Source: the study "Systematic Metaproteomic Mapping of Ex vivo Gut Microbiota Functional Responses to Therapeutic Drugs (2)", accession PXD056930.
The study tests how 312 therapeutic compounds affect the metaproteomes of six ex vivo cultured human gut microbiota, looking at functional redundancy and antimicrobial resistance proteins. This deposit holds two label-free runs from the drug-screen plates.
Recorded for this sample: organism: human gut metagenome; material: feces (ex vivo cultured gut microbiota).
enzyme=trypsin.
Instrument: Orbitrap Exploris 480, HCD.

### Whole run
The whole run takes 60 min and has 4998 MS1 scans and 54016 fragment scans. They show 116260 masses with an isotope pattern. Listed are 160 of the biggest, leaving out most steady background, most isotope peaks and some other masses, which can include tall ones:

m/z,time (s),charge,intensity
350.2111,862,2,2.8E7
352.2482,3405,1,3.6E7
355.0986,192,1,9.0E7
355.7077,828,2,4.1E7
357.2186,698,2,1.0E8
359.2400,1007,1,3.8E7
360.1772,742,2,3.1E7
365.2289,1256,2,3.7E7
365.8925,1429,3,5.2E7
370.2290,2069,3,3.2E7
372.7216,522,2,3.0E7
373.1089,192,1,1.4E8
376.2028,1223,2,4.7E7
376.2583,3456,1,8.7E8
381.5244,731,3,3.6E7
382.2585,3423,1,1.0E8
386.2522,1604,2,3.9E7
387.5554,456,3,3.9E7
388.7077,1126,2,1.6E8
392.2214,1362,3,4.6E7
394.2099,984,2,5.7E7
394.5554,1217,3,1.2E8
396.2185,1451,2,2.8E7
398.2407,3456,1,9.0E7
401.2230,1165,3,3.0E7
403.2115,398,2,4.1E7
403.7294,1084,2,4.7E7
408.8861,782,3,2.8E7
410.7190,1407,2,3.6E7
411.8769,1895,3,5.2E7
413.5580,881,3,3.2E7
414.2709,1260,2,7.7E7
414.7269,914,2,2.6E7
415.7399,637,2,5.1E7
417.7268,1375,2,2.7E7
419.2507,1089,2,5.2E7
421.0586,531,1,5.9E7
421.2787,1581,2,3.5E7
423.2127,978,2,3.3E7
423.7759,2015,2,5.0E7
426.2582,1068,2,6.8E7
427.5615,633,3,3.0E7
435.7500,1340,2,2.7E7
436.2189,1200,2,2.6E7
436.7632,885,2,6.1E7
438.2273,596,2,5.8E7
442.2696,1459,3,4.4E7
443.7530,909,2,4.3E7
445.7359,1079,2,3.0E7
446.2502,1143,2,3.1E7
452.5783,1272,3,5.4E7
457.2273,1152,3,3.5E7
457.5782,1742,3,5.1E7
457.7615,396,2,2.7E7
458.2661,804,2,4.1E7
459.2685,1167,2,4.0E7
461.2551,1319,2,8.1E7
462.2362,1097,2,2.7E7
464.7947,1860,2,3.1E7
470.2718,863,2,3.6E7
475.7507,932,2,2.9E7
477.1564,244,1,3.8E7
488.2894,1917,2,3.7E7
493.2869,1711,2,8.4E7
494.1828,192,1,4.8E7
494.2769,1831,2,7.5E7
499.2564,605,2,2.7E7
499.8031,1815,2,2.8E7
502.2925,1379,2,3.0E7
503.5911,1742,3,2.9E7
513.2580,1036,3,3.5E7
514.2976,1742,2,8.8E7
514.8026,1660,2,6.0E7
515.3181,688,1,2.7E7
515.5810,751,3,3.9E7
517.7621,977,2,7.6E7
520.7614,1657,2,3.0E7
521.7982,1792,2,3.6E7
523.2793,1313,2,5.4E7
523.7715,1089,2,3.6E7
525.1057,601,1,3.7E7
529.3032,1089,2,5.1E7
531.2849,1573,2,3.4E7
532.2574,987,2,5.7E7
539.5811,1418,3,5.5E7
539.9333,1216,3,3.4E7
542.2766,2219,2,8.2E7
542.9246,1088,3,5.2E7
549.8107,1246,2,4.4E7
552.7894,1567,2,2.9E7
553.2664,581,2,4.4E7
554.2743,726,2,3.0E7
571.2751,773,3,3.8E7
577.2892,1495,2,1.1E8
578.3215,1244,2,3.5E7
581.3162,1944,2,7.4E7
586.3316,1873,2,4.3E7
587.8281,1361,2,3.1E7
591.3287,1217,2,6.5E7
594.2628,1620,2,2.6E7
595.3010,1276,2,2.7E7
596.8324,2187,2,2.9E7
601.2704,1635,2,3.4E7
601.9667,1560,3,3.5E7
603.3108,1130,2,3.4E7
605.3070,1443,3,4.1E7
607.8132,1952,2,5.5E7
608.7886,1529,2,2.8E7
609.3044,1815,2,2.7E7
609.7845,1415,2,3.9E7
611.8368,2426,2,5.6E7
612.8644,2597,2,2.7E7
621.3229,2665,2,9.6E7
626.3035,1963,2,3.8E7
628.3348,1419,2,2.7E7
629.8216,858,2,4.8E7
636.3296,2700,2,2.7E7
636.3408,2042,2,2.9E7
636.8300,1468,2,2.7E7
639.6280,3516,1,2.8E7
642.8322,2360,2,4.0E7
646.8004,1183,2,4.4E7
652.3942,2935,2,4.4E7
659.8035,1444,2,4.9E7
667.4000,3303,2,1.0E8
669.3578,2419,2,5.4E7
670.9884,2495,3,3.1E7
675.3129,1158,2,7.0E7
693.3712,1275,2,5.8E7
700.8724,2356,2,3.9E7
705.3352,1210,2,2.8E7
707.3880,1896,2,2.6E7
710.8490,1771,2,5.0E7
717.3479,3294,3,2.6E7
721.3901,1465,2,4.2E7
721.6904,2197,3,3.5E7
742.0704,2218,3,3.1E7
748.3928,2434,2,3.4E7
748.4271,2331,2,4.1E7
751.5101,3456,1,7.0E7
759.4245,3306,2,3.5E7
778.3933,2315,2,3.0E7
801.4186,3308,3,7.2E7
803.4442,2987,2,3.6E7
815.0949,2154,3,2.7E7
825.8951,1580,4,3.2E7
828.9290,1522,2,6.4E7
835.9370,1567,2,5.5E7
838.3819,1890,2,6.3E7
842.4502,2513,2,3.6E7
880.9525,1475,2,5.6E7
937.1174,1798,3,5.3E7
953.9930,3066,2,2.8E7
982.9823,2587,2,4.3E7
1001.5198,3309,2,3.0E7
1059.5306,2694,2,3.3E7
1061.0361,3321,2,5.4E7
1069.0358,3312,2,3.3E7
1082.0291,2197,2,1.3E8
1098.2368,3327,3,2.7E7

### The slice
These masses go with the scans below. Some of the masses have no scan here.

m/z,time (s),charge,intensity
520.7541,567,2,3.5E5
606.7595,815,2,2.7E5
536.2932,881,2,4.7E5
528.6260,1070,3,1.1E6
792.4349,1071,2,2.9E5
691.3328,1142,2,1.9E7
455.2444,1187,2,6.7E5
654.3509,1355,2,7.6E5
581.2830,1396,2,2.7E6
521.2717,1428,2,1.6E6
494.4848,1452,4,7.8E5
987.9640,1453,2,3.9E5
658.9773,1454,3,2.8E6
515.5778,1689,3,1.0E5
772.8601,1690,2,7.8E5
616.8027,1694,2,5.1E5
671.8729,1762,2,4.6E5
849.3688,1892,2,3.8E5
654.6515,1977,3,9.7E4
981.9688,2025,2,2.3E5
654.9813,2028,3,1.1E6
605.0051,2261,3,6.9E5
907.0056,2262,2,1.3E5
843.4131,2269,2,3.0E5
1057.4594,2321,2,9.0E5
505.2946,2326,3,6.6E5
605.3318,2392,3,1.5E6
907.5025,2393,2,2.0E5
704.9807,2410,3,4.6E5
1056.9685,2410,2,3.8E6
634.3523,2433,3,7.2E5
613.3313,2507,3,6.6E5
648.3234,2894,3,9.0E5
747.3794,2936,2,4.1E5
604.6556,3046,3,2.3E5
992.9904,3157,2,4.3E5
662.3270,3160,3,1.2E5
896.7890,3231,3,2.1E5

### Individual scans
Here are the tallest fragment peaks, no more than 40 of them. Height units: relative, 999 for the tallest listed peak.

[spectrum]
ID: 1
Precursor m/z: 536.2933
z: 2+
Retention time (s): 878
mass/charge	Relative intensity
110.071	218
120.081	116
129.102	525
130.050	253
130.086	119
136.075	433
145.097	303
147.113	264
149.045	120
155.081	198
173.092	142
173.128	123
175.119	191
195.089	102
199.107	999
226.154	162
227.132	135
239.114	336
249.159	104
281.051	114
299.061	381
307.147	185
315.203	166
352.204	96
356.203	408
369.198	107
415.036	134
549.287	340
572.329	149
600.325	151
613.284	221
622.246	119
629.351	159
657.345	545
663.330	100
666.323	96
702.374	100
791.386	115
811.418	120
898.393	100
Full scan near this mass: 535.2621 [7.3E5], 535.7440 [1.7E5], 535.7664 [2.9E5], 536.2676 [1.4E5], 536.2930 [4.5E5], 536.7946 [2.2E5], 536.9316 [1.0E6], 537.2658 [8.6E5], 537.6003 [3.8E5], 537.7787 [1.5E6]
Best candidate: QAGLSAAASPKA (toss-up, 60%) / anything else (toss-up, 40%)
Fragment matches:
315.20 y3
702.37 y8
239.11 b3-H2O
352.20 b4-H2O
Likely co-fragmented peptide: RAGAPFGPGANPM(+15.99)HGR [z=3] - y1 175.12, b4 356.20, y3 369.20, b6 600.33, y5 613.28, b7 657.35, b9 811.42

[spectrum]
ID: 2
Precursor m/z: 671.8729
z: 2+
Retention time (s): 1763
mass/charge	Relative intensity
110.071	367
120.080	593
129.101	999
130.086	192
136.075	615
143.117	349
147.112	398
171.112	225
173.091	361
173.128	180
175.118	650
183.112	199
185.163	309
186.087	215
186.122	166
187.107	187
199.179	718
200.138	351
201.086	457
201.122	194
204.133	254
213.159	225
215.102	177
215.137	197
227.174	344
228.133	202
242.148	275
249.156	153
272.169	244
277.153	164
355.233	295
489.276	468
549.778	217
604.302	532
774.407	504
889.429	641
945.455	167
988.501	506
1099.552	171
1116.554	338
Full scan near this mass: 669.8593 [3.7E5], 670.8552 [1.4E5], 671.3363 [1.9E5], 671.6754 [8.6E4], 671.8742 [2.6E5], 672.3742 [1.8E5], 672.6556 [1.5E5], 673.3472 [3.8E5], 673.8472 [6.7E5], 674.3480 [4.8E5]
Best candidate: IIQVDGLN(+0.98)GGVTR (near certain, 99%)
Fragment matches:
175.12 y1
489.28 y5
604.30 y6
774.41 y8
889.43 y9
988.50 y10
1116.55 y11
227.17 b2
355.23 b3
549.78 y11-H2O 2+
199.18 a2

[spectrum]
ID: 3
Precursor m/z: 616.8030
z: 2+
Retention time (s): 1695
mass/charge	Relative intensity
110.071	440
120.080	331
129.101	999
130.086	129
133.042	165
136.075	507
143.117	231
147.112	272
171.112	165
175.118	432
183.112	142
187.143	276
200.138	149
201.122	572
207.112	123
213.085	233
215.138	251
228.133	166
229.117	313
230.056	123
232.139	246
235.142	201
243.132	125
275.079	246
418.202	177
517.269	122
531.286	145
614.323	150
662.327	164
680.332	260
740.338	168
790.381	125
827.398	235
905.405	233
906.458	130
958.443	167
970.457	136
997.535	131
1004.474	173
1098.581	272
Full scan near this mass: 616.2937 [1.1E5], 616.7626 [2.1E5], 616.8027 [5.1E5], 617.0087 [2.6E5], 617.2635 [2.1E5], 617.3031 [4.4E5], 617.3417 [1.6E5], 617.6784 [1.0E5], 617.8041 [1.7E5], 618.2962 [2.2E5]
Best candidate: EVVDQMLADGR (near certain, 99%)
Fragment matches:
175.12 y1
232.14 y2
418.20 y4
531.29 y5
662.33 y6
790.38 y7
905.41 y8
1004.47 y9
229.12 b2
201.12 a2

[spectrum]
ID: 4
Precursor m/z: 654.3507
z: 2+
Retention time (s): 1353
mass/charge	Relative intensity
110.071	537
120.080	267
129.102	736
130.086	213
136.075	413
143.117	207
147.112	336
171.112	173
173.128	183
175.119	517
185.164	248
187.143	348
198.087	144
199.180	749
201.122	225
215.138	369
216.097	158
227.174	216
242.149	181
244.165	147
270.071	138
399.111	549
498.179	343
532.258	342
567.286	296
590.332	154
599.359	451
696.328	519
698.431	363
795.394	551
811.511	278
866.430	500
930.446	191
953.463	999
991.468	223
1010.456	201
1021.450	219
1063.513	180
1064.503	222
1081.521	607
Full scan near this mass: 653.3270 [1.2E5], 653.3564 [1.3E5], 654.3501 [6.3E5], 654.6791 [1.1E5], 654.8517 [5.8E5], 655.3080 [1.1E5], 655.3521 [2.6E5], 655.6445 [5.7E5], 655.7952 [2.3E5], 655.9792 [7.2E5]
Best candidate: ILQSAVETYQR (near certain, 99%)
Fragment matches:
175.12 y1
567.29 y4
696.33 y5
795.39 y6
866.43 y7
953.46 y8
1081.52 y9
227.17 b2
1063.51 y9-H2O
1064.50 y9-NH3
532.26 y9-H2O 2+
199.18 a2
143.12 internal-AV-CO
171.11 internal-AV
198.09 internal-QS-H2O
216.10 internal-QS
242.15 internal-LQ
136.08 imm Y

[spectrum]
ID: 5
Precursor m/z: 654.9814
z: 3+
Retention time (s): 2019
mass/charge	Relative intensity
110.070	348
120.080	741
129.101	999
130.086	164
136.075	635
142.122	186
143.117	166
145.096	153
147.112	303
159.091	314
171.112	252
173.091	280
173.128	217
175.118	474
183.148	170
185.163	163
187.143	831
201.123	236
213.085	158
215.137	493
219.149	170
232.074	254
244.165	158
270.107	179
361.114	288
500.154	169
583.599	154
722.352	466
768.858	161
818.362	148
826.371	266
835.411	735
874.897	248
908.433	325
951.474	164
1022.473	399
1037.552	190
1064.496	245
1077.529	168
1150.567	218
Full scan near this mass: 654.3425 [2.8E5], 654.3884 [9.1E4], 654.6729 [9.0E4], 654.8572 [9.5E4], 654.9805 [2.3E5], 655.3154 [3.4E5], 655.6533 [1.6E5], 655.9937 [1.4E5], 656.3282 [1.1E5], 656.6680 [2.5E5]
Best candidate: LTPN(+0.98)GDDVKNWGNFTAGR (very likely, 90%)
Fragment matches:
175.12 y1
722.35 y7
908.43 y8
1022.47 y9
1150.57 y10
768.86 y14 2+
826.37 y15 2+
874.90 y16 2+
583.60 y16 3+
215.14 b2
187.14 a2
270.11 internal-PN(+0.98)G
120.08 imm F
159.09 imm W

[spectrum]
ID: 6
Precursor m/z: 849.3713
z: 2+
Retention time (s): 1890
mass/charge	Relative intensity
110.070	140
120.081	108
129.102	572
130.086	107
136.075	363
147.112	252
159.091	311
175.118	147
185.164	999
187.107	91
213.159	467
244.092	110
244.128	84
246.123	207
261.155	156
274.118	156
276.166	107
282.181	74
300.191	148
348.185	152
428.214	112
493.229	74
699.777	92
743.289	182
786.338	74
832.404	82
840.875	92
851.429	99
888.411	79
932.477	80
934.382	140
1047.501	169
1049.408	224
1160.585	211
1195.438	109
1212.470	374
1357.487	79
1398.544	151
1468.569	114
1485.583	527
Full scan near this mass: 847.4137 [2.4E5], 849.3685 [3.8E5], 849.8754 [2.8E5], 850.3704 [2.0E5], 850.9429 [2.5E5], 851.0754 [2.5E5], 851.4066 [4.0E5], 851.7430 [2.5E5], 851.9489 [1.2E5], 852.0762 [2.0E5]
Best candidate: LVSWYDNETGYSNK plus a sodium ion in place of a proton (+21.982 Da), site not determined (very likely, 90%)
Fragment matches:
147.11 y1
261.16 y2
348.19 y3
1049.41 y9
1212.47 y10
1398.54 y11
699.78 y11 2+
1485.58 y12
743.29 y12 2+
213.16 b2
300.19 b3
786.34 b6
129.10 y1-H2O
130.09 y1-NH3
244.13 y2-NH3
1195.44 y10-NH3
282.18 b3-H2O
185.16 a2
187.11 internal-VS
244.09 internal-NE
246.12 internal-SW-CO
274.12 internal-SW
136.08 imm Y
159.09 imm W

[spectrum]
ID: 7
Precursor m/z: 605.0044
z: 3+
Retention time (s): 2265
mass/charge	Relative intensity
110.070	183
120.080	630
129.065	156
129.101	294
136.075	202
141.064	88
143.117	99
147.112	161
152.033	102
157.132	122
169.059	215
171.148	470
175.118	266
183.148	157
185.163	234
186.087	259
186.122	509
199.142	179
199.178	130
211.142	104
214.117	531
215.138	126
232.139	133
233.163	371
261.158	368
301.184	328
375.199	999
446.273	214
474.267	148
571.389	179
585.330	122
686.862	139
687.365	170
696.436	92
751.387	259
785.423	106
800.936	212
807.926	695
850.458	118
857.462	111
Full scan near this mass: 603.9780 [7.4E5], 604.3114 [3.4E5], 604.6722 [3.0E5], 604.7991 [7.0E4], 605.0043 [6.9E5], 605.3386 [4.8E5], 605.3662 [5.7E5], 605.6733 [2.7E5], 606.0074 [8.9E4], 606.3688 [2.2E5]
Best candidate: VVIENGRLEAFPEIAR (very likely, 90%)
Fragment matches:
175.12 y1
585.33 y5
686.86 y12 2+
751.39 y13 2+
807.93 y14 2+
857.46 y15 2+
199.14 b2
785.42 y7-H2O
171.15 a2
120.08 imm F
687.37 y12 2+ 13C

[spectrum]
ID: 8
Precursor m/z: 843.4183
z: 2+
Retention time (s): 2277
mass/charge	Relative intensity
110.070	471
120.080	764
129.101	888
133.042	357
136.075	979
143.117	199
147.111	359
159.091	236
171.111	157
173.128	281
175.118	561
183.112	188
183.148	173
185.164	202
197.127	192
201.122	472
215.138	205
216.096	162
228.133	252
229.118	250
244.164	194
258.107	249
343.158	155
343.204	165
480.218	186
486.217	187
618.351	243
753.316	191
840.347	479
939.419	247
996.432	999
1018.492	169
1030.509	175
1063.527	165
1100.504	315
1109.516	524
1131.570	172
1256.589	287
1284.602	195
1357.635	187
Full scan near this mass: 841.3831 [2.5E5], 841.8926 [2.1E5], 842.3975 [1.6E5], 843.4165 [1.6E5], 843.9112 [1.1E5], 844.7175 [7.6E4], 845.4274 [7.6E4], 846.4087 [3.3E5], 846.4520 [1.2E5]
Best candidate: AGVTTFLGVSGTDSMSR (very likely, 90%)
Fragment matches:
175.12 y1
480.22 y4
753.32 y7
840.35 y8
939.42 y9
996.43 y10
1109.52 y11
1256.59 y12
1357.64 y13
228.13 b3
120.08 imm F

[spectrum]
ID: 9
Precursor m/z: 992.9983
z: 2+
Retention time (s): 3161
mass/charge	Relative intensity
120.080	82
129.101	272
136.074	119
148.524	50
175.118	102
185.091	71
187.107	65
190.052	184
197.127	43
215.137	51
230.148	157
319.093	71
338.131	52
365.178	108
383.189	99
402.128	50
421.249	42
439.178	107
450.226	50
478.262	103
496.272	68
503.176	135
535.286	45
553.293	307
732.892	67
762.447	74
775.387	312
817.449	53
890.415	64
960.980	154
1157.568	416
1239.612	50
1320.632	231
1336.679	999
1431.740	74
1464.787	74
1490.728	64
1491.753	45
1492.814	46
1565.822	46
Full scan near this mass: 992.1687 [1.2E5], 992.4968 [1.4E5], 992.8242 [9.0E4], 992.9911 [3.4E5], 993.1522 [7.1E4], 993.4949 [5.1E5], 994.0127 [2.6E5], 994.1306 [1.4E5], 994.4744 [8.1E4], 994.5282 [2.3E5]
Best candidate: (+42.01)-M(+15.99)ETTKPSFQDVLEFVR (very likely, 90%)
Fragment matches:
175.12 y1
421.25 y3
762.45 y6
1336.68 y11
1464.79 y12
732.89 y12 2+
1565.82 y13
190.05 b1
319.09 b2
402.13 b3-H2O
503.18 b4-H2O
960.98 precursor-CH4SO 2+
120.08 imm F

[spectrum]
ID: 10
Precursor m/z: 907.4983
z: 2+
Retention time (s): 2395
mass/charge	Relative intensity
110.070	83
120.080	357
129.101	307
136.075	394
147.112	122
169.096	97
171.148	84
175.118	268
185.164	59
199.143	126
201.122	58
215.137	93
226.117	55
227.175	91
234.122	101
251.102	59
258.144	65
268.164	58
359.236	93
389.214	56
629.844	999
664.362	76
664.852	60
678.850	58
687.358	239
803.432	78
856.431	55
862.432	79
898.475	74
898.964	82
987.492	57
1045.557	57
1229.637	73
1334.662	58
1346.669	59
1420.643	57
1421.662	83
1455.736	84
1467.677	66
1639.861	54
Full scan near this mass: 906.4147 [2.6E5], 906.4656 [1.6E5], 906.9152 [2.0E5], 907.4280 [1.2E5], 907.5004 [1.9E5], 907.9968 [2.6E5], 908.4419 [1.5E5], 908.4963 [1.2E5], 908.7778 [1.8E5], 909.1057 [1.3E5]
Against scan 7, the neutral mass is about 0.99 Da heavier. Shared peaks include scan 7's b2 and y1. Shifted by that mass, divided by the ion's charge: scan 7's y12 2+ to 687.36.
Best candidate: VVIEN(+0.98)GRLEAFPEIAR (near certain, 99%)
Fragment matches:
175.12 y1
359.24 y3
803.43 y7
1045.56 y9
629.84 y11 2+
687.36 y12 2+
199.14 b2
1229.64 b11
1455.74 b13
1639.86 b15
678.85 y12-NH3 2+
171.15 a2
898.48 precursor-H2O 2+
898.96 precursor-NH3 2+
120.08 imm F

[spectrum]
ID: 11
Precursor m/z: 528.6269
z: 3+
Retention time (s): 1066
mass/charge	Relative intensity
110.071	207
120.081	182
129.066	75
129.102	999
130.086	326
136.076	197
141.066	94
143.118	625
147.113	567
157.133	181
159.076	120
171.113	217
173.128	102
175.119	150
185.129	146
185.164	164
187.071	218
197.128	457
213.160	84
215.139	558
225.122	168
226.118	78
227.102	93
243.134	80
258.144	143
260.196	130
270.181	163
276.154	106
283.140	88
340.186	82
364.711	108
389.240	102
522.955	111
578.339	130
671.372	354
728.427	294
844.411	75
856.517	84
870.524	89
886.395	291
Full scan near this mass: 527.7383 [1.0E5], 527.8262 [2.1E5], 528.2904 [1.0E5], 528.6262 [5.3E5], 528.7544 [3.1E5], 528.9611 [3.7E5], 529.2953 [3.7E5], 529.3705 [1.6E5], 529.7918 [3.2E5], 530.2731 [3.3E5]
Best candidate: ELGEGNKKPEILEK (near certain, 99%)
Fragment matches:
147.11 y1
276.15 y2
389.24 y3
728.43 y6
364.71 y6 2+
856.52 y7
578.34 y10 2+
671.37 y12 2+
243.13 b2
129.10 y1-H2O
130.09 y1-NH3
258.14 y2-H2O
225.12 b2-H2O
215.14 a2
522.96 precursor-NH3 3+
340.19 internal-PEI

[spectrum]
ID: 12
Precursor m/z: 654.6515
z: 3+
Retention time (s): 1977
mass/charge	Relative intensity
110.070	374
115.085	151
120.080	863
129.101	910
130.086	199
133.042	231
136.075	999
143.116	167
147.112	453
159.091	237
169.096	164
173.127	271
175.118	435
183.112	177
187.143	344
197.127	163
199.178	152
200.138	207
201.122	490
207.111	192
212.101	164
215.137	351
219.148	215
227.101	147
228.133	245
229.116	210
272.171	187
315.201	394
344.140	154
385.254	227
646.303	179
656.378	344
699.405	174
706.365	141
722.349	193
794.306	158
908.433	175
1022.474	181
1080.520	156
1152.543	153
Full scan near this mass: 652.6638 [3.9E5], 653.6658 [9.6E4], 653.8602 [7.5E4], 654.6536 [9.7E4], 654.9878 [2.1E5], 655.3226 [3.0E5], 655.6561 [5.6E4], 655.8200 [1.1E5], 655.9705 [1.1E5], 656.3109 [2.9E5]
Compared with scan 5, the neutral mass is about 0.99 Da lighter. The peaks in common include that scan's b2, y1, y7, y8 and y9.
Best candidate: LTPNGDDVKNWGNFTAGR (very likely, 90%)
Fragment matches:
175.12 y1
722.35 y7
908.43 y8
1022.47 y9
215.14 b2
197.13 b2-H2O
187.14 a2
120.08 imm F
159.09 imm W

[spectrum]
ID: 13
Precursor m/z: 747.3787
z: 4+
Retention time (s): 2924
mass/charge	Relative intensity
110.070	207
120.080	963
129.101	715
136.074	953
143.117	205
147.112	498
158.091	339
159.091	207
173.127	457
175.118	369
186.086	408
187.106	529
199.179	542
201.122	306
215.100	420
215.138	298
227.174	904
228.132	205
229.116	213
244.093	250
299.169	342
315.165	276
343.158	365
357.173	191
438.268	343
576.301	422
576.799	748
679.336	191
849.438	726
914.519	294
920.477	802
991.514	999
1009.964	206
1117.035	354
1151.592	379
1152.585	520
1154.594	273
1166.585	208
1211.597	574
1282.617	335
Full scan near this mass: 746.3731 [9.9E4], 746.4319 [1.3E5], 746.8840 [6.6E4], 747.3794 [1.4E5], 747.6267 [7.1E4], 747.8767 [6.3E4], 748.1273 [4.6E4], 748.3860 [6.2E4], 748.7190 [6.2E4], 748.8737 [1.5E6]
Best candidate: no reliable match

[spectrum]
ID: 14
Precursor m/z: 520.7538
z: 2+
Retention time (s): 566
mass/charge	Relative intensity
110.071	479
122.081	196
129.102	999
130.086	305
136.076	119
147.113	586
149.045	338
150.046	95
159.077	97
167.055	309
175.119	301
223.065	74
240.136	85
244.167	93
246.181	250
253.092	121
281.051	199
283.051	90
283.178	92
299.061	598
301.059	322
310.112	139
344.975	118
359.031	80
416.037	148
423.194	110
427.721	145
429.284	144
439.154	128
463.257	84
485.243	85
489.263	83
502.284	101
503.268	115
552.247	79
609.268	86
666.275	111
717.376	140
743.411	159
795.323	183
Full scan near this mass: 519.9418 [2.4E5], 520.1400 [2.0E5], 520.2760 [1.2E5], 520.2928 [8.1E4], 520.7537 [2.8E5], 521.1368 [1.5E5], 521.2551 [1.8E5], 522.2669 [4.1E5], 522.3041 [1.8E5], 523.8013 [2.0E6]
Best candidate: ADHDLNEVK (near certain, 99%)
Fragment matches:
147.11 y1
246.18 y2
489.26 y4
717.38 y6
427.72 y7 2+
485.24 y8 2+
439.15 b4
552.25 b5
666.28 b6
795.32 b7
129.10 y1-H2O
130.09 y1-NH3
159.08 a2
110.07 imm H

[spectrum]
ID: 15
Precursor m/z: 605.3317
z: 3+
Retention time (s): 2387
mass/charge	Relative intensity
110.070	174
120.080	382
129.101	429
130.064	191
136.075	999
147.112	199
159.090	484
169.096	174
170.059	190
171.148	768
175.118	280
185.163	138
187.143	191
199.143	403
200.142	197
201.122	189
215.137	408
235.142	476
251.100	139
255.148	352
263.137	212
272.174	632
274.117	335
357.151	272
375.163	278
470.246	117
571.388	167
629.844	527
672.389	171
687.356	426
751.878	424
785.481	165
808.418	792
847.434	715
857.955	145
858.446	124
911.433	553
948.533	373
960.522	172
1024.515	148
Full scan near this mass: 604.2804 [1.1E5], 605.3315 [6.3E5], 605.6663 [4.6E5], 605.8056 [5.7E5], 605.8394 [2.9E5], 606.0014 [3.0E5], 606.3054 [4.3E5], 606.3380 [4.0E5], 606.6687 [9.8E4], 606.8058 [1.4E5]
Same neutral mass as scan 10, in a different charge state and at about the same time. Shared peaks include that scan's b2, y1, y11 2+ and y12 2+.
Best candidate: VVIEN(+0.98)GRLEAFPEIAR (very likely, 90%)
Fragment matches:
175.12 y1
629.84 y11 2+
687.36 y12 2+
751.88 y13 2+
808.42 y14 2+
857.96 y15 2+
199.14 b2
171.15 a2
120.08 imm F

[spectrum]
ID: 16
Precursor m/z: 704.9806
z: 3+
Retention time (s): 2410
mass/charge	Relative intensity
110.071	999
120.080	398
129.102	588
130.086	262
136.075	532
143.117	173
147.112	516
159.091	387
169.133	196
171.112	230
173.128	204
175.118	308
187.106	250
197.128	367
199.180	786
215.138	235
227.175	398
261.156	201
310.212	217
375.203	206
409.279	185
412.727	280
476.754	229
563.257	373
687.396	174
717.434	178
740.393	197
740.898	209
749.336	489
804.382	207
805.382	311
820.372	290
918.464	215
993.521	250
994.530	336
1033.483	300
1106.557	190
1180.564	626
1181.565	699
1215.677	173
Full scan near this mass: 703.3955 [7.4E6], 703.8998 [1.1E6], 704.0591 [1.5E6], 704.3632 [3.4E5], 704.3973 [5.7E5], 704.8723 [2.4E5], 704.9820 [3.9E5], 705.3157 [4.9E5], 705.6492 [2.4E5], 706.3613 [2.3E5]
Best candidate: ELSYNNIADSDAAWEC(+57.02)VR (toss-up, 60%) / anything else (toss-up, 40%)
Fragment matches:
175.12 y1
563.26 y4
749.34 y5
820.37 y6
215.14 a2
136.08 imm Y
159.09 imm W

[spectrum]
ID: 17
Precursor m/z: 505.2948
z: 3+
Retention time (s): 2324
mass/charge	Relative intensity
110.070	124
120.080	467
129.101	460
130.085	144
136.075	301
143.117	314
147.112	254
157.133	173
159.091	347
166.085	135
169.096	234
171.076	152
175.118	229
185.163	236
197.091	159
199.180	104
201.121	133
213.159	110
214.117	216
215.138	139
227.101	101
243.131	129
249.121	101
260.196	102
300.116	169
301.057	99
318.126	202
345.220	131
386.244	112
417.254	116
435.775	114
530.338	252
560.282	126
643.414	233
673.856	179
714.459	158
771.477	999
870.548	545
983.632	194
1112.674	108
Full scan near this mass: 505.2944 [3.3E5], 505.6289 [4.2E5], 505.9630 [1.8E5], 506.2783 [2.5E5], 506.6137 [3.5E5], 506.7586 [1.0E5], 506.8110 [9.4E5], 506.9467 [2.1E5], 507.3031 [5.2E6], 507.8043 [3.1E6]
Best candidate: VNSTELVGALINRK (near certain, 99%)
Fragment matches:
147.11 y1
417.25 y3
530.34 y4
643.41 y5
714.46 y6
771.48 y7
386.24 y7 2+
870.55 y8
435.78 y8 2+
983.63 y9
1112.67 y10
214.12 b2
129.10 y1-H2O
130.09 y1-NH3
197.09 b2-NH3
185.16 internal-LV-CO
213.16 internal-LV
215.14 internal-EL-CO
243.13 internal-EL
300.12 internal-STE-H2O
318.13 internal-STE

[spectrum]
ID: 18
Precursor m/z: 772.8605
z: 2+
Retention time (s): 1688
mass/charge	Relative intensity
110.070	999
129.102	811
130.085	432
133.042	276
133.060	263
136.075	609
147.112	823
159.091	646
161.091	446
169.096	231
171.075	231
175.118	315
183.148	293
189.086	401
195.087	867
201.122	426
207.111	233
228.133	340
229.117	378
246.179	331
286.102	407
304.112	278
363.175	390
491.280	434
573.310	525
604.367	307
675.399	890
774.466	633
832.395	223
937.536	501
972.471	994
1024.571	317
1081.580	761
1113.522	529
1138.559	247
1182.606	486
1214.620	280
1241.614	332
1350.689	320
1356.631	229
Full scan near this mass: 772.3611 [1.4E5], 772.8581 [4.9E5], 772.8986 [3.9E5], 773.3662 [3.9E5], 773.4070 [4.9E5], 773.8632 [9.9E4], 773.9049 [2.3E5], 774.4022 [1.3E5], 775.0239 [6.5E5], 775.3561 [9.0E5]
Best candidate: TSDC(+57.02)GSYVALSSAVK (very likely, 90%)
Fragment matches:
147.11 y1
246.18 y2
491.28 y5
604.37 y6
675.40 y7
774.47 y8
937.54 y9
1024.57 y10
1081.58 y11
1241.61 y12
1356.63 y13
189.09 b2
304.11 b3
129.10 y1-H2O
130.09 y1-NH3
171.08 b2-H2O
286.10 b3-H2O
161.09 a2
201.12 internal-LS
133.04 imm C(cam)
136.08 imm Y

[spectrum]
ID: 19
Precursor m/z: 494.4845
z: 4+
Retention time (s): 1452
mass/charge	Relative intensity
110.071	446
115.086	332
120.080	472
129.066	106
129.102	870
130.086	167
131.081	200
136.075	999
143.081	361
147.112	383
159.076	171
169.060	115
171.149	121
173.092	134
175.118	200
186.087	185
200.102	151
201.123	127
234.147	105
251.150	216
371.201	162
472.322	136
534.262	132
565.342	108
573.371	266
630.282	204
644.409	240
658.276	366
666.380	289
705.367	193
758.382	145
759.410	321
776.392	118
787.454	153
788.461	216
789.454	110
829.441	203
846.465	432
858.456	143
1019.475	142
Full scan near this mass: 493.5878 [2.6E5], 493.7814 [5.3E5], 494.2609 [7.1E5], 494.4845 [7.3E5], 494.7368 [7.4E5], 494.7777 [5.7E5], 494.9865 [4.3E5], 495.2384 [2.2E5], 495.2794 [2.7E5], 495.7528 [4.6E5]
Best candidate: LHEDYIGQDQELYHSK (near certain, 99%)
Fragment matches:
147.11 y1
234.15 y2
371.20 y3
534.26 y4
776.39 y6
1019.48 y8
251.15 b2
658.28 b5
129.10 y1-H2O
130.09 y1-NH3
758.38 y6-H2O
630.28 a5
110.07 imm H
136.08 imm Y

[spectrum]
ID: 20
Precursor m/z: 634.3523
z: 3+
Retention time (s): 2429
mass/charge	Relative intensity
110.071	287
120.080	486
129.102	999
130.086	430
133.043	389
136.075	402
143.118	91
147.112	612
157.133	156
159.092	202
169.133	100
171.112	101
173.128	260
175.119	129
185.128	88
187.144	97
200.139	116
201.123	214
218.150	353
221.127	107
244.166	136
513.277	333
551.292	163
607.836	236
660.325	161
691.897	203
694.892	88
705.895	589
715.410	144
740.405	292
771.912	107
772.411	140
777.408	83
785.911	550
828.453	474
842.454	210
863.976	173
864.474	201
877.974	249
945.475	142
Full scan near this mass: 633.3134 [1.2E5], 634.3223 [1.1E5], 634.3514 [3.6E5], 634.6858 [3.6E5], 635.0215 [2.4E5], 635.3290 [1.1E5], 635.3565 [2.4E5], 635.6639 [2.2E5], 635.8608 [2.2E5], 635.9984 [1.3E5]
Best candidate: RLQDLGFDRLPVC(+57.02)IAK (near certain, 99%)
Fragment matches:
147.11 y1
218.15 y2
694.89 y12 2+
513.28 b4
945.48 b8
551.29 b9 2+
607.84 b10 2+
705.90 b12 2+
785.91 b13 2+
842.45 b14 2+
877.97 b15 2+
129.10 y1-H2O
130.09 y1-NH3
200.14 y2-H2O
201.12 y2-NH3
863.98 y15-H2O 2+
143.12 internal-LG-CO
157.13 internal-IA-CO
171.11 internal-LG
185.13 internal-IA
120.08 imm F
133.04 imm C(cam)
864.47 y15-H2O 2+ 13C

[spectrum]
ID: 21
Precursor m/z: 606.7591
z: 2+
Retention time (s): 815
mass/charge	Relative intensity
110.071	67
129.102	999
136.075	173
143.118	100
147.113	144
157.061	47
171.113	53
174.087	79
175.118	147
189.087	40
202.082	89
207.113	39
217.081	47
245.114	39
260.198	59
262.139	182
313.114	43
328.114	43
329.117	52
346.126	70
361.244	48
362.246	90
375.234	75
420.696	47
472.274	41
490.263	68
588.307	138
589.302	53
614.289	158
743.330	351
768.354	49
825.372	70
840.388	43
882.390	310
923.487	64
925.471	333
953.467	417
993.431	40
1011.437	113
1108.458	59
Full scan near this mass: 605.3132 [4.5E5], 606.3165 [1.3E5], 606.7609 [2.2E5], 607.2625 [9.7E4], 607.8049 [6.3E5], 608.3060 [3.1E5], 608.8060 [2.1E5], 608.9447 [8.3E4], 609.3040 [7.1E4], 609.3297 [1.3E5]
Best candidate: NSEGGYDDVTR (near certain, 99%)
Fragment matches:
175.12 y1
375.23 y3
490.26 y4
768.35 y6
825.37 y7
882.39 y8
1011.44 y9
202.08 b2
993.43 y9-H2O
313.11 b3-H2O
174.09 a2
136.08 imm Y

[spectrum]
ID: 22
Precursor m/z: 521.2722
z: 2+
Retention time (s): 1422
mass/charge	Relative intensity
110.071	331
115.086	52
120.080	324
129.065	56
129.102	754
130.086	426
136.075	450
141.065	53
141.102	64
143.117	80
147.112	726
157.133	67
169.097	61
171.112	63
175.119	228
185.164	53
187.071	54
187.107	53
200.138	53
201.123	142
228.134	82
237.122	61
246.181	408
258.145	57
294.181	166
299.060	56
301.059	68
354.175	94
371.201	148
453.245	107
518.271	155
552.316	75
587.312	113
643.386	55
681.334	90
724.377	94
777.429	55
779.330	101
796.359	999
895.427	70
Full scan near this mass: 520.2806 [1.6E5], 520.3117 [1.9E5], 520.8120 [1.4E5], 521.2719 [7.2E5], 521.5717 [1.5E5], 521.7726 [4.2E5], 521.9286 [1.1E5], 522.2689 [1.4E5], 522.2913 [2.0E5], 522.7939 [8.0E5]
Best candidate: RVDFYDVK (very likely, 85%) / anything else (long shot, 15%)
Fragment matches:
147.11 y1
246.18 y2
371.20 b3
518.27 b4
681.33 b5
796.36 b6
895.43 b7
129.10 y1-H2O
130.09 y1-NH3
354.18 b3-NH3
779.33 b6-NH3
120.08 imm F
136.08 imm Y

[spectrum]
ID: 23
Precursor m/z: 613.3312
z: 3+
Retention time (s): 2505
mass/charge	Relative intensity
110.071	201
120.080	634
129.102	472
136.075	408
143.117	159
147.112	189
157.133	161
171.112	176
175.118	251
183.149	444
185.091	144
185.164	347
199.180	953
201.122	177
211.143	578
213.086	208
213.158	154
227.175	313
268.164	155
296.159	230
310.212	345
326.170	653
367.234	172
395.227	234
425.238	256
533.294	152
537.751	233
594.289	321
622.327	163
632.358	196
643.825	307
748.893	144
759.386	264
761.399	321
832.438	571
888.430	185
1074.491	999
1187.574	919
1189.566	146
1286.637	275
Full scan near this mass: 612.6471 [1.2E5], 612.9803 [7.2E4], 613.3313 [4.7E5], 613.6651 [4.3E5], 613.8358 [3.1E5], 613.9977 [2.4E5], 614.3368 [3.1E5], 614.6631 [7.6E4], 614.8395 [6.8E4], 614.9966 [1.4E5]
Best candidate: ILDPLVIGEEHYNVAR (near certain, 99%)
Fragment matches:
175.12 y1
622.33 y5
759.39 y6
888.43 y7
1074.49 y9
537.75 y9 2+
1187.57 y10
594.29 y10 2+
1286.64 y11
643.83 y11 2+
748.89 y13 2+
227.18 b2
832.44 b15 2+
199.18 a2
143.12 internal-IG-CO
171.11 internal-IG
183.15 internal-PL-CO
185.09 internal-DP-CO
185.16 internal-LV-CO
211.14 internal-PL
213.09 internal-DP
213.16 internal-LV
310.21 internal-PLV
326.17 internal-LDP
425.24 internal-DPLV
110.07 imm H
136.08 imm Y

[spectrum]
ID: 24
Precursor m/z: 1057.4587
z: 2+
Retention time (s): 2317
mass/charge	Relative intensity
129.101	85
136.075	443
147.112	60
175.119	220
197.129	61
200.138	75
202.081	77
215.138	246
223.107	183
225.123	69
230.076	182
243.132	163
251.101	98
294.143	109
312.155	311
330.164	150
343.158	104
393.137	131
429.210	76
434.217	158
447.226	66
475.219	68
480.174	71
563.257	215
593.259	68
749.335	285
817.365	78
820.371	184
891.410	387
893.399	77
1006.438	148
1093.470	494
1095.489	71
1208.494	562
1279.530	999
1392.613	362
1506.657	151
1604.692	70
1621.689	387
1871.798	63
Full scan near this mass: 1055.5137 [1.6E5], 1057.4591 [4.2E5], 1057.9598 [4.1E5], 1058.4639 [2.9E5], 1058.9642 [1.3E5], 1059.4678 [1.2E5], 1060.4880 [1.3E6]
Best candidate: ELSYN(+0.98)NIADSDAAWEC(+57.02)VR (near certain, 98%)
Fragment matches:
175.12 y1
434.22 y3
563.26 y4
749.34 y5
820.37 y6
891.41 y7
1006.44 y8
1093.47 y9
1208.49 y10
1279.53 y11
1392.61 y12
1506.66 y13
1621.69 y14
243.13 b2
330.16 b3
225.12 b2-H2O
312.16 b3-H2O
475.22 b4-H2O
817.37 b7-H2O
215.14 a2
202.08 internal-N(+0.98)N-CO
223.11 internal-SY-CO
230.08 internal-N(+0.98)N
251.10 internal-SY
343.16 internal-N(+0.98)NI
393.14 internal-YN(+0.98)N
480.17 internal-SYN(+0.98)N
136.08 imm Y

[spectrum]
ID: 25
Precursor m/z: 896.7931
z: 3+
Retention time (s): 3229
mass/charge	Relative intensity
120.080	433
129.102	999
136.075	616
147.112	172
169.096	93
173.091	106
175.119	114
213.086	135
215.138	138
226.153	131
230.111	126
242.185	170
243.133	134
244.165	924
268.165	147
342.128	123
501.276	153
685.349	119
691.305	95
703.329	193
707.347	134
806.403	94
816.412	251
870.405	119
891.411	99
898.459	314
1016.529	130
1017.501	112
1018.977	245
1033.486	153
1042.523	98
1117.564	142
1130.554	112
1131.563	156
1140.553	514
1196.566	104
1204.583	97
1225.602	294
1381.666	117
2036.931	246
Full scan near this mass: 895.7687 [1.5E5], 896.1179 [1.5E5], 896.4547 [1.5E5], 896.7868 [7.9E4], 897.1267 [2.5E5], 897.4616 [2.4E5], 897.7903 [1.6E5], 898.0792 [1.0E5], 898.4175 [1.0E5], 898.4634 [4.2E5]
Best candidate: LPAALHPDWEPAAMATSILSDAPTGR (very likely, 90%)
Fragment matches:
175.12 y1
501.28 y5
703.33 y7
816.41 y8
1016.53 y10
1117.56 y11
1130.55 b10
685.35 b13 2+
1131.56 b10 13C

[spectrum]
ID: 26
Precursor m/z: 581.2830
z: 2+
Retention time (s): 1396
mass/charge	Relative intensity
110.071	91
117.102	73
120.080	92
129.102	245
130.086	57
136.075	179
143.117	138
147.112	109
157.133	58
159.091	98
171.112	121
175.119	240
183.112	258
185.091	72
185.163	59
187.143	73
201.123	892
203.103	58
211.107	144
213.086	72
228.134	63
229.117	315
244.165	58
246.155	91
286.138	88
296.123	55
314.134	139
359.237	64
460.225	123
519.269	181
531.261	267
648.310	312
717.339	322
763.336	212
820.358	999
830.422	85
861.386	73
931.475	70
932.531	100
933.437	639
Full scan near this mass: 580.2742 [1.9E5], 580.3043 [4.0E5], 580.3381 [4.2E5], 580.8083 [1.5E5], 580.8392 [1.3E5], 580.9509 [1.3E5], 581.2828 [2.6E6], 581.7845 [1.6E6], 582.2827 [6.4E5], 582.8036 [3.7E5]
Best candidate: EVLGDEC(+57.02)LAR (near certain, 99%)
Fragment matches:
175.12 y1
246.16 y2
359.24 y3
519.27 y4
648.31 y5
763.34 y6
820.36 y7
933.44 y8
229.12 b2
211.11 b2-H2O
201.12 a2
143.12 internal-LG-CO
171.11 internal-LG
286.14 internal-LGD

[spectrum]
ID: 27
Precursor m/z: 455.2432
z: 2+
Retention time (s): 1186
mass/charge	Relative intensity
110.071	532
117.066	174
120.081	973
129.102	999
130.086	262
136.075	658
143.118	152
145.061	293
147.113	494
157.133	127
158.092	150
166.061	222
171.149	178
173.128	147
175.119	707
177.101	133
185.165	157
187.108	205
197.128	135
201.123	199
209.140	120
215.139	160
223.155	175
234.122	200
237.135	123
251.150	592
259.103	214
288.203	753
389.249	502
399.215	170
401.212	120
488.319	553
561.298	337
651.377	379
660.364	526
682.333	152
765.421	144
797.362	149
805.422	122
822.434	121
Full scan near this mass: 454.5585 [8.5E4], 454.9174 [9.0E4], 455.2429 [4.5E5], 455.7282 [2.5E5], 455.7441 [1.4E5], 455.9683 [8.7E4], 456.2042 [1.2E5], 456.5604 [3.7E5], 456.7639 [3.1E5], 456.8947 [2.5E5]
Best candidate: SGNYVTLR (near certain, 99%)
Fragment matches:
175.12 y1
288.20 y2
389.25 y3
488.32 y4
651.38 y5
765.42 y6
145.06 b2
259.10 b3
158.09 y1-NH3
805.42 y7-NH3
117.07 a2
136.08 imm Y

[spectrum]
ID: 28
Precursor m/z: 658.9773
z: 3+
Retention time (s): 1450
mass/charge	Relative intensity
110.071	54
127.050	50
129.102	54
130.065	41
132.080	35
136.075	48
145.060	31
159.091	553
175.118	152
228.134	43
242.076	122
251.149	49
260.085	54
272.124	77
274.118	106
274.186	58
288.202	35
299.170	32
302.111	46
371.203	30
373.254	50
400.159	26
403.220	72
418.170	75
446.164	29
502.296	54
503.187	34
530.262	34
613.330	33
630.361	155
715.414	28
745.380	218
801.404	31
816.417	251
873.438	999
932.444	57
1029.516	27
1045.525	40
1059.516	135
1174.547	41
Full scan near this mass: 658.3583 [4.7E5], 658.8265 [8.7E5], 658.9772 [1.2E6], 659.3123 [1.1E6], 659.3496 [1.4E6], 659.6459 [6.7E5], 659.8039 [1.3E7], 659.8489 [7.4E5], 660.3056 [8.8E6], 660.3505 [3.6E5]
Best candidate: LHEDYIGQDQELYHSK (toss-up, 60%) / anything else (toss-up, 40%)
Fragment matches:
371.20 y3
251.15 b2
129.10 y1-H2O
110.07 imm H
136.08 imm Y
Likely co-fragmented peptide: GSDWGADQEVVR [z=2] - b2 145.06, y1 175.12, b3 260.09, y2 274.19, y3 373.25, b4 446.16, y4 502.30, b5 503.19, y5 630.36, y6 745.38, y7 816.42, y8 873.44, y9 1059.52, y10 1174.55

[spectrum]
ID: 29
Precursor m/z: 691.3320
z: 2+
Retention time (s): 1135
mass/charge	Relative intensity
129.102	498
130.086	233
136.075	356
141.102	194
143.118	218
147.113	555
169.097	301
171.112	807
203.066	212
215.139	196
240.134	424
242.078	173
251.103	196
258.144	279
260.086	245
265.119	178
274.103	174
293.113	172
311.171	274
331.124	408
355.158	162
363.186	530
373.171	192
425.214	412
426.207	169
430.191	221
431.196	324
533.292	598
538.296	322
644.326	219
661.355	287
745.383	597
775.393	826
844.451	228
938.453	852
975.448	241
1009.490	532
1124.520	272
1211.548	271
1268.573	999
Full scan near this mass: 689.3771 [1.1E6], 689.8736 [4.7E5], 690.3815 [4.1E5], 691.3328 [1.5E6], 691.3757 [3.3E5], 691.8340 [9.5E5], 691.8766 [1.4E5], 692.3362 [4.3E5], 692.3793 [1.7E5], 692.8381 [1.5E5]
Best candidate: IGSDAYNQGLSEK (near certain, 99%)
Fragment matches:
147.11 y1
363.19 y3
533.29 y5
661.36 y6
775.39 y7
938.45 y8
1009.49 y9
1124.52 y10
1211.55 y11
1268.57 y12
171.11 b2
258.14 b3
373.17 b4
129.10 y1-H2O
130.09 y1-NH3
644.33 y6-NH3
240.13 b3-H2O
355.16 b4-H2O
143.12 a2
203.07 internal-SD
242.08 internal-GSD-H2O
260.09 internal-GSD
274.10 internal-SDA
331.12 internal-GSDA
136.08 imm Y

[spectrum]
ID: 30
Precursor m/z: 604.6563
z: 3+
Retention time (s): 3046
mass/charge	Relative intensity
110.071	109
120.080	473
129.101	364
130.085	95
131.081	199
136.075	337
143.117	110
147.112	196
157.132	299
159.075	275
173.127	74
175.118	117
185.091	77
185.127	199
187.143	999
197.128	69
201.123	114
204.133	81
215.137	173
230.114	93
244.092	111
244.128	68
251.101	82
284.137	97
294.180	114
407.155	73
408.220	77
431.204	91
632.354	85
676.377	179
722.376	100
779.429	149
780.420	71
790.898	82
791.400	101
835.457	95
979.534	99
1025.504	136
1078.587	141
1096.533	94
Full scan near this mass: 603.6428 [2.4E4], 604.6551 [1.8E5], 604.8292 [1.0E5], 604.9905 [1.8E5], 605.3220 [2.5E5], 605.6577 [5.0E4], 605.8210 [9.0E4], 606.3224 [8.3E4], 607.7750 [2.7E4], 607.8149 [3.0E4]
Best candidate: TLQDYIDKLNSLNFK (near certain, 99%)
Fragment matches:
147.11 y1
294.18 y2
408.22 y3
722.38 y6
835.46 y7
1078.59 y9
215.14 b2
129.10 y1-H2O
130.09 y1-NH3
790.90 y13-NH3 2+
197.13 b2-H2O
187.14 a2
173.13 internal-SL-CO
201.12 internal-SL
244.09 internal-QD
244.13 internal-DK
407.16 internal-QDY
120.08 imm F
136.08 imm Y
791.40 y13-NH3 2+ 13C

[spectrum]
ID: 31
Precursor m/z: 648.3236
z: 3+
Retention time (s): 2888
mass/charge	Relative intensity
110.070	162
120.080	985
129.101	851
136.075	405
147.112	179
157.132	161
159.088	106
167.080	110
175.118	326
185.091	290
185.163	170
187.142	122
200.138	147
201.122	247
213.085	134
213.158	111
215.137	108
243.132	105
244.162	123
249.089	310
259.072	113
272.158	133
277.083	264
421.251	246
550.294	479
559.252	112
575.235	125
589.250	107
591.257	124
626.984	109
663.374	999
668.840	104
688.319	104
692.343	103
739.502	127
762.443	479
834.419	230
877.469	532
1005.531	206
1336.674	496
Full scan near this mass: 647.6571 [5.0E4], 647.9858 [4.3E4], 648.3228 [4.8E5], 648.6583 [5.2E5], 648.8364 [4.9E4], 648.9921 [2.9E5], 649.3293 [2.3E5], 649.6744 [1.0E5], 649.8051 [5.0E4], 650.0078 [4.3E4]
Compared with scan 9, this peptide measures about 42.03 Da lighter. Shared peaks include scan 9's y1, y3, y6 and y11.
Best candidate: M(+15.99)ETTKPSFQDVLEFVR (near certain, 99%)
Fragment matches:
175.12 y1
421.25 y3
550.29 y4
663.37 y5
762.44 y6
877.47 y7
1005.53 y8
1336.67 y11
668.84 y11 2+
277.08 b2
591.26 b10 2+
213.09 b2-CH4SO
259.07 b2-H2O
688.32 b12-H2O 2+
249.09 a2
626.98 precursor-CH4SO 3+
167.08 internal-PS-H2O
185.09 internal-PS
185.16 internal-VL-CO
213.16 internal-VL
215.14 internal-LE-CO
243.13 internal-LE
120.08 imm F

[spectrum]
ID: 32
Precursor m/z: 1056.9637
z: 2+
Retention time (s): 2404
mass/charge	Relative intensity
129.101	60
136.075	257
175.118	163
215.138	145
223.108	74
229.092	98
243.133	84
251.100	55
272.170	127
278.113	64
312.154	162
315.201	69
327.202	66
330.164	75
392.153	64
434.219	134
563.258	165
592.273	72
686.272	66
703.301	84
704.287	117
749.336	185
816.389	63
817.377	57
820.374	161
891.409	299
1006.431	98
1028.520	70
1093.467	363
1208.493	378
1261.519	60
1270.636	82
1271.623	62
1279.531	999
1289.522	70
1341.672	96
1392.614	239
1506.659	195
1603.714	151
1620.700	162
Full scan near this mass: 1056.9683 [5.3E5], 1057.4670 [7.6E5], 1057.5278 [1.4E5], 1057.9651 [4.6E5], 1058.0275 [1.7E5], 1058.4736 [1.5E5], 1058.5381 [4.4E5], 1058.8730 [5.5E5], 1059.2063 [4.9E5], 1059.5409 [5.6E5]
Against scan 24, the neutral mass is about 0.99 Da lighter. Recurring here: scan 24's y6, y7, y8, y9, y10, y11, y12 and y13. Shifted by that mass: that scan's y14 to 1620.70.
Best candidate: ELSYNNIADSDAAWEC(+57.02)VR (near certain, 99%)
Fragment matches:
175.12 y1
434.22 y3
563.26 y4
749.34 y5
820.37 y6
891.41 y7
1006.43 y8
1093.47 y9
1208.49 y10
1279.53 y11
1392.61 y12
1506.66 y13
1620.70 y14
243.13 b2
330.16 b3
1261.52 y11-H2O
312.15 b3-H2O
703.30 b6-H2O
704.29 b6-NH3
816.39 b7-H2O
215.14 a2
223.11 internal-SY-CO
229.09 internal-NN
251.10 internal-SY
278.11 internal-YN
392.15 internal-YNN
136.08 imm Y

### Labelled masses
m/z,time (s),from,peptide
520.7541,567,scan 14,ADHDLNEVK
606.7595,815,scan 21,NSEGGYDDVTR
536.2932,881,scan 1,QAGLSAAASPKA (uncertain)
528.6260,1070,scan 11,ELGEGNKKPEILEK
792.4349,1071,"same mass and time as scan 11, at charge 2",ELGEGNKKPEILEK
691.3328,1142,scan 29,IGSDAYNQGLSEK
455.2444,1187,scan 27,SGNYVTLR
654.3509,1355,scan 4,ILQSAVETYQR
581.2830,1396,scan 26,EVLGDEC(+57.02)LAR
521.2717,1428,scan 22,RVDFYDVK
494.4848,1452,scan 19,LHEDYIGQDQELYHSK
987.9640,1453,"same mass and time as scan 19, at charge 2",LHEDYIGQDQELYHSK
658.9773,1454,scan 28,LHEDYIGQDQELYHSK (uncertain)
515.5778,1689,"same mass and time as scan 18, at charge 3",TSDC(+57.02)GSYVALSSAVK
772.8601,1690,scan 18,TSDC(+57.02)GSYVALSSAVK
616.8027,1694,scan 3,EVVDQMLADGR
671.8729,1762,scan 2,IIQVDGLN(+0.98)GGVTR
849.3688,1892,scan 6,LVSWYDNETGYSNK with a sodium ion in place of a proton (+21.982 Da); the site is not settled
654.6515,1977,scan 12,LTPNGDDVKNWGNFTAGR
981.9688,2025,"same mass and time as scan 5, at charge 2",LTPN(+0.98)GDDVKNWGNFTAGR
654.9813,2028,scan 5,LTPN(+0.98)GDDVKNWGNFTAGR
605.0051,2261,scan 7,VVIENGRLEAFPEIAR
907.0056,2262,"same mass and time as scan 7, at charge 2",VVIENGRLEAFPEIAR
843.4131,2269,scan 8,AGVTTFLGVSGTDSMSR
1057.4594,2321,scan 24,ELSYN(+0.98)NIADSDAAWEC(+57.02)VR
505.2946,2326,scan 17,VNSTELVGALINRK
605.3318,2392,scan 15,VVIEN(+0.98)GRLEAFPEIAR
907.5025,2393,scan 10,VVIEN(+0.98)GRLEAFPEIAR
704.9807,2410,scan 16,ELSYNNIADSDAAWEC(+57.02)VR (uncertain)
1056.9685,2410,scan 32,ELSYNNIADSDAAWEC(+57.02)VR
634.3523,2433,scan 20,RLQDLGFDRLPVC(+57.02)IAK
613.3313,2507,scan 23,ILDPLVIGEEHYNVAR
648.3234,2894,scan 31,M(+15.99)ETTKPSFQDVLEFVR
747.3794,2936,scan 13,unknown
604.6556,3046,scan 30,TLQDYIDKLNSLNFK
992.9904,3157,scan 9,(+42.01)-M(+15.99)ETTKPSFQDVLEFVR
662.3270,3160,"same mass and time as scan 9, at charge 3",(+42.01)-M(+15.99)ETTKPSFQDVLEFVR
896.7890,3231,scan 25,LPAALHPDWEPAAMATSILSDAPTGR